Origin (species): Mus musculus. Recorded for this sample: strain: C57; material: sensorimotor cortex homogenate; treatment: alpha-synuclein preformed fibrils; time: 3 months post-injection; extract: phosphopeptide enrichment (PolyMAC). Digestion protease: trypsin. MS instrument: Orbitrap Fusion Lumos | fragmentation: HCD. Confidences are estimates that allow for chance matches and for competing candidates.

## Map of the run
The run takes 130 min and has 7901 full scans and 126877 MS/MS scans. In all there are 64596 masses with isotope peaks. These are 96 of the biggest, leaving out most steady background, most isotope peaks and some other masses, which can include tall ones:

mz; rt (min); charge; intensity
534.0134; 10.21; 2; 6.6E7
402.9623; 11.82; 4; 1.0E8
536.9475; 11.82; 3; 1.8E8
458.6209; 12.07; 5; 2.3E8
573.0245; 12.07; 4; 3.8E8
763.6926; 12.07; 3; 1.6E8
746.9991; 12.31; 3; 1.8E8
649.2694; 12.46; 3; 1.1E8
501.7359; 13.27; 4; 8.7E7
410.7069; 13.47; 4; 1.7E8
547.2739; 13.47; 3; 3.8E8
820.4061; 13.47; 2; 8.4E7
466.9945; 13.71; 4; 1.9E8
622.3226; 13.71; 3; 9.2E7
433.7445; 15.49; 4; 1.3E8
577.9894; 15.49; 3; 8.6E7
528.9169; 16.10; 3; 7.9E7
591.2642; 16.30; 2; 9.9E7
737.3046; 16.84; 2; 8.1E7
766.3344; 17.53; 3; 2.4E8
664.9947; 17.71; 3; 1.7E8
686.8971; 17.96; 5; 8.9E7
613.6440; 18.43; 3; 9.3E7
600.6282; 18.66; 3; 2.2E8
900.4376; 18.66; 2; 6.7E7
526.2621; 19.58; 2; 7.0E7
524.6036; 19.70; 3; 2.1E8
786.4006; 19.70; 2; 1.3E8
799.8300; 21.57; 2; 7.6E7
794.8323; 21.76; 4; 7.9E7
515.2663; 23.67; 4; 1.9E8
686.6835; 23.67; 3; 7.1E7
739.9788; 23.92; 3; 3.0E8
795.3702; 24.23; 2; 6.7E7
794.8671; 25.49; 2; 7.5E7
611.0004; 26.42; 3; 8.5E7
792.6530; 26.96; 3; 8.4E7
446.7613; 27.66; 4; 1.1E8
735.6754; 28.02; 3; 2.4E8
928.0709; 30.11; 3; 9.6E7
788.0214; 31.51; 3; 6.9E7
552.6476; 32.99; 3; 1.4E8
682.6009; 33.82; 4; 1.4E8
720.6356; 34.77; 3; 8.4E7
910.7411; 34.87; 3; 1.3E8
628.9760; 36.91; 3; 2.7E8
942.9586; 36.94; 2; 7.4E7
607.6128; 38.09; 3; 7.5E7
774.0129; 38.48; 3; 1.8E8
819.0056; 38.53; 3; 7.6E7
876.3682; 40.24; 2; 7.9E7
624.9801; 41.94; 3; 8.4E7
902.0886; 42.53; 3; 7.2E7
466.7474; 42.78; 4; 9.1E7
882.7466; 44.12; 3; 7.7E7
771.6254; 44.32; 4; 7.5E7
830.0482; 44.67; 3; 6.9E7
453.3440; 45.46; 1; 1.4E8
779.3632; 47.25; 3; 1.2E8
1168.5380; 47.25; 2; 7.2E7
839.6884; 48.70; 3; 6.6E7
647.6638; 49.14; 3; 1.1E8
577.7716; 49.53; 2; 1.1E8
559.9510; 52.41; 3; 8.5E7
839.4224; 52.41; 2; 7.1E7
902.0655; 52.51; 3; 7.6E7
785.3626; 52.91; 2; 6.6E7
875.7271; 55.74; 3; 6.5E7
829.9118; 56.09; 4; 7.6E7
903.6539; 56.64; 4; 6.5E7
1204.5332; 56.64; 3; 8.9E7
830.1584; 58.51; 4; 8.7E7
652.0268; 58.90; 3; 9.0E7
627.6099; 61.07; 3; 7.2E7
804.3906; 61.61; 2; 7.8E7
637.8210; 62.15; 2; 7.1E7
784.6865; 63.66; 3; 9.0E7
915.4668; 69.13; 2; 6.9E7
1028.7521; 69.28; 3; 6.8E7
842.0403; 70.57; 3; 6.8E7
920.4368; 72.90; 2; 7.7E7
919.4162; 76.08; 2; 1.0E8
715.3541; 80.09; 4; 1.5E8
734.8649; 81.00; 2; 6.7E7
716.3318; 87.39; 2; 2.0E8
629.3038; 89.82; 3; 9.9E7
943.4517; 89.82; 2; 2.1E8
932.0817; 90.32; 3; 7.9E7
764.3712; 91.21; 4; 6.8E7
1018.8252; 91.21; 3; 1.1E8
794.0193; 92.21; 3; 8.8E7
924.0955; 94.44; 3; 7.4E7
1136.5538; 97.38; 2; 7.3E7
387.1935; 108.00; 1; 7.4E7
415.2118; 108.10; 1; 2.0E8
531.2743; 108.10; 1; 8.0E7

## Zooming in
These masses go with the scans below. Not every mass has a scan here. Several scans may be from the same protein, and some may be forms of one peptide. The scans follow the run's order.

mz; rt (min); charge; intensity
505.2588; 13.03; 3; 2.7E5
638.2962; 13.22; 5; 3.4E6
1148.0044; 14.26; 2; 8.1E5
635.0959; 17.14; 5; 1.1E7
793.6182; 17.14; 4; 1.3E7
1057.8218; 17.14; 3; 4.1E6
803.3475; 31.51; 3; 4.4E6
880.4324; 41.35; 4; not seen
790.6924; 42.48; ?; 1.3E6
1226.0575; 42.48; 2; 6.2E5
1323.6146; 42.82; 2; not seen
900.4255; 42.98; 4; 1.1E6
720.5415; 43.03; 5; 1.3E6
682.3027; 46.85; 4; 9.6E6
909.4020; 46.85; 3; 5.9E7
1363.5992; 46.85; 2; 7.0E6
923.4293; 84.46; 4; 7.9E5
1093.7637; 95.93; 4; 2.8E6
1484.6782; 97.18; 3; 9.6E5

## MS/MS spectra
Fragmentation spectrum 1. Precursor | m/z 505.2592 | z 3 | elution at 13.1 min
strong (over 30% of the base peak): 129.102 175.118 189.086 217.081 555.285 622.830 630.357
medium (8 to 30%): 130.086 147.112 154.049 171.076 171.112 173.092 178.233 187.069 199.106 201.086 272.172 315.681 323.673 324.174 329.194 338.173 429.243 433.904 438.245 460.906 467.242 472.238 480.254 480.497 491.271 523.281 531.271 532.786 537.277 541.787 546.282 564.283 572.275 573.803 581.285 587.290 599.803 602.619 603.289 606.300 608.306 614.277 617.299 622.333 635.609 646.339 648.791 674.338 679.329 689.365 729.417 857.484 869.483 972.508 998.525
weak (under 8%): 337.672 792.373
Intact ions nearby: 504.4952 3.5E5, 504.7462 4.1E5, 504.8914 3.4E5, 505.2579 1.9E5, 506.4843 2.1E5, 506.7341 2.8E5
Peak assignments: 175.118 y(1), 630.357 y(5), 315.681 y(5)^2+, 729.417 y(6), 857.484 y(8), 429.243 y(8)^2+, 972.508 y(9), 679.329 y(12)^2+, 541.787 y(10)-18^2+, 606.300 y(11)-17^2+, 129.102 a(2)
Top hit: GVEQQDGAVPEKTR
Conf.: good, 90%
Alternatives: none in contention
Protein: Microtubule-associated protein 1A (Map1a, Q9QYR6)

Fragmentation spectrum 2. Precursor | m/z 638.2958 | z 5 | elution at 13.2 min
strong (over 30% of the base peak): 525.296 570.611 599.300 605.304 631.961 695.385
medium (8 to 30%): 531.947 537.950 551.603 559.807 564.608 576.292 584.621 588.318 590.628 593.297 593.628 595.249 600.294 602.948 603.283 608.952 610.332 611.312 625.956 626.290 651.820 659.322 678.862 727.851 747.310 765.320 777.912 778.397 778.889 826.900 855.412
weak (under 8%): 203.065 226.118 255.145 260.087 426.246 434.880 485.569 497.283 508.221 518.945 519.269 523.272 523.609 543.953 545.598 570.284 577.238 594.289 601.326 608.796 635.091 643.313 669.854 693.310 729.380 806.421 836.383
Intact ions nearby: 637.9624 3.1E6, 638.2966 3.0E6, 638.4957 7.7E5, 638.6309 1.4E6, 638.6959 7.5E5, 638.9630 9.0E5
Peak assignments: 603.283 y(11)^2+, 651.820 y(12)^2+, 434.880 y(12)^3+, 203.065 b(2), 693.310 b(12)^2+, 594.289 y(11)-18^2+, 643.313 y(12)-17^2+
Top hit: DSVM(+15.99)HQKDEALDEENKPGGQQDKTSEQK
Conf.: tentative, 60%
Alternatives: none in contention
Protein: Microtubule-associated protein 1A (Map1a, Q9QYR6), if the peptide is right

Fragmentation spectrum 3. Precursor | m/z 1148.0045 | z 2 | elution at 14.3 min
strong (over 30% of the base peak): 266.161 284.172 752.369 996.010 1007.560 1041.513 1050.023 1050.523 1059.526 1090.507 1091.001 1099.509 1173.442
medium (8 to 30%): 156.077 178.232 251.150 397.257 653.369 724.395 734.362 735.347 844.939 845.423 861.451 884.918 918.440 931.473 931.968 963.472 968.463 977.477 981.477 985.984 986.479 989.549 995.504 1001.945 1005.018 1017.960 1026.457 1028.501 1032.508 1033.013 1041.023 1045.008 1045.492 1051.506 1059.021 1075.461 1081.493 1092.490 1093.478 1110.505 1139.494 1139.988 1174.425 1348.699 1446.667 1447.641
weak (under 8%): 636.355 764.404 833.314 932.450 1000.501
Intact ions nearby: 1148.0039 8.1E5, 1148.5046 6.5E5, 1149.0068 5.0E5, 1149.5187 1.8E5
Peak assignments: 284.172 y(2), 397.257 y(3), 653.369 y(5), 1007.560 y(8), 266.161 y(2)-18, 636.355 y(5)-17, 764.404 y(6)-18, 989.549 y(8)-18, 1075.461 y(17)-17^2+, 752.369 b(7)-98, 833.314 b(7)-17, 1139.494 precursor-17^2+, 1139.988 precursor-17^2+ isotope
Top hit: QEATPRS(+79.97)PC(+57.02)T(+79.97)PKEQQLHK
Conf.: tentative, 50%
Alternatives: QEAT(+79.97)PRSPC(+57.02)T(+79.97)PKEQQLHK - tentative, 40%
Protein: Microtubule-associated protein 1A (Map1a, Q9QYR6)

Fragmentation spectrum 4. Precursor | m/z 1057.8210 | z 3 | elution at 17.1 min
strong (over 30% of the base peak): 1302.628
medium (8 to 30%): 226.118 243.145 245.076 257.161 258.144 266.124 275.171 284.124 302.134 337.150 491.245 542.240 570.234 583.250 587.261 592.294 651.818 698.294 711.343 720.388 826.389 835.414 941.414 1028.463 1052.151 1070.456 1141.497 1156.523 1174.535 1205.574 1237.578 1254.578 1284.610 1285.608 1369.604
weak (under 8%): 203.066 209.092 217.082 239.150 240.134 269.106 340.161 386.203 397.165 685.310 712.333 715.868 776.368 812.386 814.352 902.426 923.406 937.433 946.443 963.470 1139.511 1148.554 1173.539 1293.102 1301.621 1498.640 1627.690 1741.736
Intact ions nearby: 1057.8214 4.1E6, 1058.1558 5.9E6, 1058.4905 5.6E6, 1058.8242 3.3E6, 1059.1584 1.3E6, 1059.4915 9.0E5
Peak assignments: 275.171 y(2), 491.245 y(4), 592.294 y(5), 720.388 y(6), 835.414 y(7), 963.470 y(8), 1148.554 y(10), 1205.574 y(11), 1302.628 y(12), 651.818 y(12)^2+, 715.868 y(13)^2+, 1173.539 y(21)^2+, 1237.578 y(22)^2+, 1301.621 y(23)^2+, 203.066 b(2), 302.134 b(3), 570.234 b(5), 698.294 b(6), 826.389 b(7), 941.414 b(8), 1070.456 b(9), 1141.497 b(10), 1254.578 b(11), 1369.604 b(12), 685.310 b(12)^2+, 1498.640 b(13), 1627.690 b(14), 814.352 b(14)^2+, 1741.736 b(15), 257.161 y(2)-18, 258.144 y(2)-17, 386.203 y(3)-18, 946.443 y(8)-17, 1284.610 y(12)-18, 1285.608 y(12)-17, 1293.102 y(23)-17^2+, 284.124 b(3)-18, 923.406 b(8)-18, 542.240 a(5), 1052.151 precursor-17^3+, 217.082 internal SE, 243.145 internal NK, 245.076 internal DE, 266.124 internal HQ, 269.106 internal MH, 340.161 internal PGGQ, 397.165 internal MHQ, 583.250 internal PGGQQD
Top hit: DSVMHQKDEALDEENKPGGQQDKTSEQK
Conf.: firm, 99%
Alternatives: none in contention
Protein: Microtubule-associated protein 1A (Map1a, Q9QYR6)

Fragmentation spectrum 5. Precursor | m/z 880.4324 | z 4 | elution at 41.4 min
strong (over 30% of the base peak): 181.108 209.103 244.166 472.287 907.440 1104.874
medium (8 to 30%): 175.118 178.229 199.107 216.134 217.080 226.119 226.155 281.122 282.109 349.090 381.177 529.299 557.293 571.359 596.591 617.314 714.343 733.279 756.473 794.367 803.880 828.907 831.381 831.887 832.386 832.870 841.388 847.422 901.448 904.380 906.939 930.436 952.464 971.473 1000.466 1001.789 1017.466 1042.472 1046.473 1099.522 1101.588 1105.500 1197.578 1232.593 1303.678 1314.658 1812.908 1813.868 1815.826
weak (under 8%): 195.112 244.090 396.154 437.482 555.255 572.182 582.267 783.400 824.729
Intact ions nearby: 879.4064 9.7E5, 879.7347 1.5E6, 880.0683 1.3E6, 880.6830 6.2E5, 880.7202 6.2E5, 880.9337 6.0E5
Peak assignments: 175.118 y(1), 472.287 y(4), 571.359 y(5), 756.473 y(7), 1101.588 y(10), 1303.678 y(12), 906.939 y(17)^2+, 209.103 b(2), 1099.522 b(21)-18^2+, 181.108 a(2), 226.119 internal APG, 381.177 internal PGPE, 907.440 y(17)^2+ isotope
Top hit: HAPGVSKEDAEEQTVKPGPEEAMSEEGKVPLSR
Conf.: good, 90%
Alternatives: none in contention
Protein: Microtubule-associated protein 1A (Map1a, Q9QYR6)

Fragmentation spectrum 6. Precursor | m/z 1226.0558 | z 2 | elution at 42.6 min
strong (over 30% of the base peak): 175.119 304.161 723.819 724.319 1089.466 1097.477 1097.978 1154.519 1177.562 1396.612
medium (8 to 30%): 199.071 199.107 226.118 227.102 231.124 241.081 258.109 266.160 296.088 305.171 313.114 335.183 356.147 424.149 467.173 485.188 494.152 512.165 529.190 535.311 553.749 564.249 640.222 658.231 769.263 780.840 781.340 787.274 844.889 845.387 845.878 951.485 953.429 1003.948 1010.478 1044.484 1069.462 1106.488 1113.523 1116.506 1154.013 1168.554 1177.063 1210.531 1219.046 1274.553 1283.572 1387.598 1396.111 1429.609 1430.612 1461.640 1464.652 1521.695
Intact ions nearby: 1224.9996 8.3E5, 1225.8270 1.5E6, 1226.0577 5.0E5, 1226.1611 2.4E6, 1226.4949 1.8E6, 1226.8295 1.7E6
Peak assignments: 535.311 y(5), 1116.506 y(10), 1464.652 y(14), 1521.695 y(15), 266.160 b(2), 724.319 y(14)-17^2+, 1044.484 y(21)-98^2+, 335.183 b(3)-98, 953.429 b(19)-98^2+, 1177.063 precursor-98^2+
Top hit: KHS(+79.97)PGEITGPGGHFMTSDSSLTK
Conf.: good, 85%
Alternatives: none in contention
Protein: Microtubule-associated protein 1A (Map1a, Q9QYR6)

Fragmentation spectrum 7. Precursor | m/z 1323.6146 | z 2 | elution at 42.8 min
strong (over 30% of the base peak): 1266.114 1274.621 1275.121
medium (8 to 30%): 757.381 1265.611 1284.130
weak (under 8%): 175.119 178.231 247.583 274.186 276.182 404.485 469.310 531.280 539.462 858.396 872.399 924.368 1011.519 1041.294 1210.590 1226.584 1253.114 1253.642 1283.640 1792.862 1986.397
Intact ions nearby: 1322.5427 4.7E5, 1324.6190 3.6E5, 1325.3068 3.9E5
Peak assignments: 175.119 y(1), 274.186 y(2), 531.280 y(4), 757.381 y(6), 924.368 y(7), 858.396 b(8), 1011.519 y(9)-98, 1274.621 precursor-98^2+, 1275.121 precursor-98^2+ isotope
Top hit: ETSPTRGEPVPAWEGKS(+79.97)PEQEVR
Conf.: good, 90%
Alternatives: none in contention
Protein: Microtubule-associated protein 1A (Map1a, Q9QYR6)

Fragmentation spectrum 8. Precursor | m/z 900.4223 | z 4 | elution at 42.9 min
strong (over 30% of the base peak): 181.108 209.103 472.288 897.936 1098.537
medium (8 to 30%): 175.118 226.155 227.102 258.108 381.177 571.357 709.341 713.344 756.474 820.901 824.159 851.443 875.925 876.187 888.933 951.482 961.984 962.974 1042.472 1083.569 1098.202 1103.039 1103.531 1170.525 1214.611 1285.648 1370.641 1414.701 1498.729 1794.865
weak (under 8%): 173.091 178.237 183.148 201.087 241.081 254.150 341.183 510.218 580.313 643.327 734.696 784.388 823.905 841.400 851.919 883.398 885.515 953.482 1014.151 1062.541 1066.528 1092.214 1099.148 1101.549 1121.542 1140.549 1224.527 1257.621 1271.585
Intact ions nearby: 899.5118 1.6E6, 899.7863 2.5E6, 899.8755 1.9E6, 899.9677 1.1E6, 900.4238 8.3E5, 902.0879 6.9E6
Relative to scan 5, this peptide measures about 79.96 Da heavier. The peaks in common include that scan's b(2), y(1), y(4), y(5) and y(7).
Peak assignments: 175.118 y(1), 472.288 y(4), 571.357 y(5), 756.474 y(7), 885.515 y(8), 209.103 b(2), 1083.569 y(10)-98, 1214.611 y(11)-98, 1285.648 y(12)-98, 643.327 y(12)-98^2+, 1414.701 y(13)-98, 820.901 y(15)-98^2+, 1794.865 y(17)-98, 897.936 y(17)-98^2+, 961.984 y(18)-98^2+, 181.108 a(2), 875.925 precursor-98^4+, 173.091 internal AE-28, 201.087 internal AE, 226.155 internal KP, 227.102 internal PE, 254.150 internal PGV, 258.108 internal EQ, 341.183 internal PGVS, 381.177 internal PGPE, 510.218 internal PGPEE
Top hit: HAPGVSKEDAEEQTVKPGPEEAMS(+79.97)EEGKVPLSR
Conf.: good, 90%
Alternatives: none in contention
Protein: Microtubule-associated protein 1A (Map1a, Q9QYR6)

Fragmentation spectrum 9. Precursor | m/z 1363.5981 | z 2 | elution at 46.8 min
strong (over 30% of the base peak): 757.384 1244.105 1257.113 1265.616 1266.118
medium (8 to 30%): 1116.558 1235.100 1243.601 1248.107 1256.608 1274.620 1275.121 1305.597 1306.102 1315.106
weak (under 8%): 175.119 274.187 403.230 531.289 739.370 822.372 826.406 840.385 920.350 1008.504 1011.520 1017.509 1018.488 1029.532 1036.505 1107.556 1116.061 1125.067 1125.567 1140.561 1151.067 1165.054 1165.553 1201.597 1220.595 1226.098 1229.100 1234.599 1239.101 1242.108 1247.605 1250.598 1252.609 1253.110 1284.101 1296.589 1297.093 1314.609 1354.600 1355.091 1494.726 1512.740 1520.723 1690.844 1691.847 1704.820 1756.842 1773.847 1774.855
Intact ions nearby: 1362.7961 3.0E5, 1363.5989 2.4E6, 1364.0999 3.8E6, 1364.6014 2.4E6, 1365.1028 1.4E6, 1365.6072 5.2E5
Against scan 7, the neutral mass is about 79.97 Da heavier. The peaks in common include that scan's y(1), y(2), y(4) and y(6).
Peak assignments: 175.119 y(1), 274.187 y(2), 403.230 y(3), 531.289 y(4), 757.384 y(6), 1165.054 y(20)^2+, 739.370 y(6)-18, 826.406 y(7)-98, 1011.520 y(9)-98, 1140.561 y(10)-98, 1494.726 y(13)-98, 1690.844 y(15)-98, 1116.061 y(20)-98^2+, 840.385 b(8)-98, 920.350 b(8)-18, 1036.505 b(10)-98, 1704.820 b(16)-98, 1314.609 precursor-98^2+, 1354.600 precursor-18^2+, 1355.091 precursor-17^2+, 1116.558 y(20)-98^2+ isotope, 1165.553 y(20)^2+ isotope, 1315.106 precursor-98^2+ isotope, 1691.847 y(15)-98 isotope
Top hit: ETS(+79.97)PTRGEPVPAWEGKS(+79.97)PEQEVR
Conf.: good, 90%
Alternatives: ET(+79.97)SPTRGEPVPAWEGKS(+79.97)PEQEVR - speculative, 10%
Protein: Microtubule-associated protein 1A (Map1a, Q9QYR6)

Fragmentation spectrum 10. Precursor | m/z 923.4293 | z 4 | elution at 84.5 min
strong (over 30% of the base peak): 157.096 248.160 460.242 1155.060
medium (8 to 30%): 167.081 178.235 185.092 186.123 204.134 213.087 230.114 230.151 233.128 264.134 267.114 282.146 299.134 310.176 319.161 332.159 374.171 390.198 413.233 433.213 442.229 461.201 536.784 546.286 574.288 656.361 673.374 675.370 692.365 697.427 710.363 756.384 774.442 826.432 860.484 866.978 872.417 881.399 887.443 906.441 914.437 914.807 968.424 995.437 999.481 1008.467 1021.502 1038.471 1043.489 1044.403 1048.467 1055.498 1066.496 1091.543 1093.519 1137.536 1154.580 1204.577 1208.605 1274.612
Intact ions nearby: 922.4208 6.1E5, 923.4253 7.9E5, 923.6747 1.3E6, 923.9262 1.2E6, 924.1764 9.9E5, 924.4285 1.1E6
Peak assignments: 248.160 y(2), 460.242 y(4), 656.361 y(6), 1154.580 y(11), 185.092 b(2), 332.159 b(3), 461.201 b(4), 574.288 b(5), 1048.467 b(9), 230.151 y(2)-18, 442.229 y(4)-18, 1137.536 y(11)-17, 167.081 b(2)-18, 756.384 b(7)-98, 157.096 a(2), 374.171 internal PFE
Top hit: SPFEIIS(+79.97)PPAS(+79.97)PPEMTGQRVPSAPGQESPVPDTK
Conf.: tentative, 60%
Alternatives: SPFEIIS(+79.97)PPASPPEMT(+79.97)GQRVPSAPGQESPVPDTK - speculative, 10%; SPFEIIS(+79.97)PPASPPEMTGQRVPS(+79.97)APGQESPVPDTK - speculative, 5%
Protein: Microtubule-associated protein 1A (Map1a, Q9QYR6), if the peptide is right

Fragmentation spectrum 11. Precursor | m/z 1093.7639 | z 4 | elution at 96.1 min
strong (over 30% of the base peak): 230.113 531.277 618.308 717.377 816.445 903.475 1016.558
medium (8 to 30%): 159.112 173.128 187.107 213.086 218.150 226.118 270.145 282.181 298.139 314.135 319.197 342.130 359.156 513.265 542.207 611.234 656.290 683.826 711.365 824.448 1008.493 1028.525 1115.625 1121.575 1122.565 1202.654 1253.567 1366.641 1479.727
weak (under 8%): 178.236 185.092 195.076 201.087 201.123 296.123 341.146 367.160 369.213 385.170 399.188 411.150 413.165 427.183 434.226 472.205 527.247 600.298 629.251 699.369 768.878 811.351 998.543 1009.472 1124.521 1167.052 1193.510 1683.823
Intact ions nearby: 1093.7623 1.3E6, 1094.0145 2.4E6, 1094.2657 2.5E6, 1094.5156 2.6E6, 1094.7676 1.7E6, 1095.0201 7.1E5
Peak assignments: 218.150 y(2), 319.197 y(3), 434.226 y(4), 531.277 y(5), 618.308 y(6), 717.377 y(7), 816.445 y(8), 903.475 y(9), 1016.558 y(10), 1115.625 y(11), 1202.654 y(12), 230.113 b(2), 359.156 b(3), 527.247 b(5), 656.290 b(6), 1124.521 b(10), 1253.567 b(11), 1366.641 b(12), 683.826 b(12)^2+, 1479.727 b(13), 768.878 b(14)^2+, 1683.823 b(15), 201.123 y(2)-17, 513.265 y(5)-18, 600.298 y(6)-18, 699.369 y(7)-18, 998.543 y(10)-18, 213.086 b(2)-17, 341.146 b(3)-18, 342.130 b(3)-17, 159.112 internal SV-28, 185.092 internal SP, 187.107 internal SV, 201.087 internal AE, 226.118 internal PQ, 296.123 internal PDT-18, 298.139 internal EPA, 314.135 internal PDT, 385.170 internal PDTA, 399.188 internal VSPD, 413.165 internal PEDA, 427.183 internal EPAE, 542.207 internal PEDAE, 711.365 internal PQKDEL
Top hit: TQEPAEPQKDELLGFTDQSFS(+79.97)PEDAESLSVLSVVSPDTAK
Conf.: fair, 65%
Alternatives: TQEPAEPQKDELLGFTDQS(+79.97)FSPEDAESLSVLSVVSPDTAK - speculative, 20%; TQEPAEPQKDELLGFTDQSFSPEDAES(+79.97)LSVLSVVSPDTAK - speculative, 10%; TQEPAEPQKDELLGFT(+79.97)DQSFSPEDAESLSVLSVVSPDTAK - speculative, 5%
Protein: Microtubule-associated protein 1A (Map1a, Q9QYR6)

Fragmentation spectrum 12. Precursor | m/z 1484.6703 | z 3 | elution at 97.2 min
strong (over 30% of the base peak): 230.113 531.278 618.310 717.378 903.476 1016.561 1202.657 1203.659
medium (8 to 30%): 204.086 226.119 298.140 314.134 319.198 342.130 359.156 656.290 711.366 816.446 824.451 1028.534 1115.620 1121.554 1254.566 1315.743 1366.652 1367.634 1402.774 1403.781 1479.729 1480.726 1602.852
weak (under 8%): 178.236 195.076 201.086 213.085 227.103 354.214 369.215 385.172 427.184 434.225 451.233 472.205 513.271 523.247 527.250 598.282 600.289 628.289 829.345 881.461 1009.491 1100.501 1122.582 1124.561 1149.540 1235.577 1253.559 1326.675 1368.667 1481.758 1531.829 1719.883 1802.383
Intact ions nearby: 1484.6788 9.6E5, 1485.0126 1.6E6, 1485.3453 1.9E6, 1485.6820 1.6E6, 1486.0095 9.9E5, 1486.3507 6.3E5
Peak assignments: 319.198 y(3), 434.225 y(4), 531.278 y(5), 618.310 y(6), 717.378 y(7), 816.446 y(8), 903.476 y(9), 1016.561 y(10), 1115.620 y(11), 1202.657 y(12), 1315.743 y(13), 1402.774 y(14), 1531.829 y(15), 1602.852 y(16), 230.113 b(2), 359.156 b(3), 527.250 b(5), 656.290 b(6), 1009.491 b(9), 1253.559 b(11), 1366.652 b(12), 1479.729 b(13), 513.271 y(5)-18, 213.085 b(2)-17, 342.130 b(3)-17, 1254.566 b(22)-98^2+, 628.289 a(6), 201.086 internal AE, 226.119 internal PQ, 227.103 internal EP, 298.140 internal EPA, 314.134 internal PDT, 354.214 internal PQK, 385.172 internal PDTA, 427.184 internal EPAE, 523.247 internal PAEPQ, 598.282 internal PQKDE, 711.366 internal PQKDEL, 1203.659 y(12) isotope, 1403.781 y(14) isotope, 1480.726 b(13) isotope
Top hit: TQEPAEPQKDELLGFTDQS(+79.97)FS(+79.97)PEDAESLSVLSVVSPDTAK
Conf.: tentative, 55%
Alternatives: TQEPAEPQKDELLGFT(+79.97)DQSFS(+79.97)PEDAESLSVLSVVSPDTAK - speculative, 35%; TQEPAEPQKDELLGFT(+79.97)DQS(+79.97)FSPEDAESLSVLSVVSPDTAK - speculative, 5%
Protein: Microtubule-associated protein 1A (Map1a, Q9QYR6)

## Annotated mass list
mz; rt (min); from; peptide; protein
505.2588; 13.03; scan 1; GVEQQDGAVPEKTR; Map1a
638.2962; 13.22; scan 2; DSVM(+15.99)HQKDEALDEENKPGGQQDKTSEQK (uncertain); Map1a, if the peptide is right
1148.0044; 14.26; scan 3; QEATPRS(+79.97)PC(+57.02)T(+79.97)PKEQQLHK (site uncertain); Map1a
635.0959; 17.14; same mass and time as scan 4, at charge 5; DSVMHQKDEALDEENKPGGQQDKTSEQK; Map1a
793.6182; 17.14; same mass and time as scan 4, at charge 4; DSVMHQKDEALDEENKPGGQQDKTSEQK; Map1a
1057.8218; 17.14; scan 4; DSVMHQKDEALDEENKPGGQQDKTSEQK; Map1a
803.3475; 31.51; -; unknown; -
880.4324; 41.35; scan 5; HAPGVSKEDAEEQTVKPGPEEAMSEEGKVPLSR; Map1a
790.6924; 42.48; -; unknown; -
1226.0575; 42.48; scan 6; KHS(+79.97)PGEITGPGGHFMTSDSSLTK; Map1a
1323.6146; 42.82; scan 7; ETSPTRGEPVPAWEGKS(+79.97)PEQEVR; Map1a
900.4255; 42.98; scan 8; HAPGVSKEDAEEQTVKPGPEEAMS(+79.97)EEGKVPLSR; Map1a
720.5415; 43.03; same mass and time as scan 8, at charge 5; HAPGVSKEDAEEQTVKPGPEEAMS(+79.97)EEGKVPLSR; Map1a
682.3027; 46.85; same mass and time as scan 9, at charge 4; ETS(+79.97)PTRGEPVPAWEGKS(+79.97)PEQEVR (site uncertain); Map1a
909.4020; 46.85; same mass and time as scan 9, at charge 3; ETS(+79.97)PTRGEPVPAWEGKS(+79.97)PEQEVR (site uncertain); Map1a
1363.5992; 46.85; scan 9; ETS(+79.97)PTRGEPVPAWEGKS(+79.97)PEQEVR (site uncertain); Map1a
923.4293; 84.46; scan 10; SPFEIIS(+79.97)PPAS(+79.97)PPEMTGQRVPSAPGQESPVPDTK (uncertain); Map1a, if the peptide is right
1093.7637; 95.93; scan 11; TQEPAEPQKDELLGFTDQSFS(+79.97)PEDAESLSVLSVVSPDTAK (site uncertain); Map1a
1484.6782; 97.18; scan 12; TQEPAEPQKDELLGFTDQS(+79.97)FS(+79.97)PEDAESLSVLSVVSPDTAK (site uncertain); Map1a

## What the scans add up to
- Scans 1, 3, 4, 5, 6, 7, 8, 9, 11 and 12: 7 peptides of Microtubule-associated protein 1A (Map1a, Q9QYR6). These scans cover residues 1029-1061, 1113-1170, 1287-1309, 1369-1396, 1586-1599 and 1632-1654 of its 2776 residues. Scans 2 and 10 may belong here too.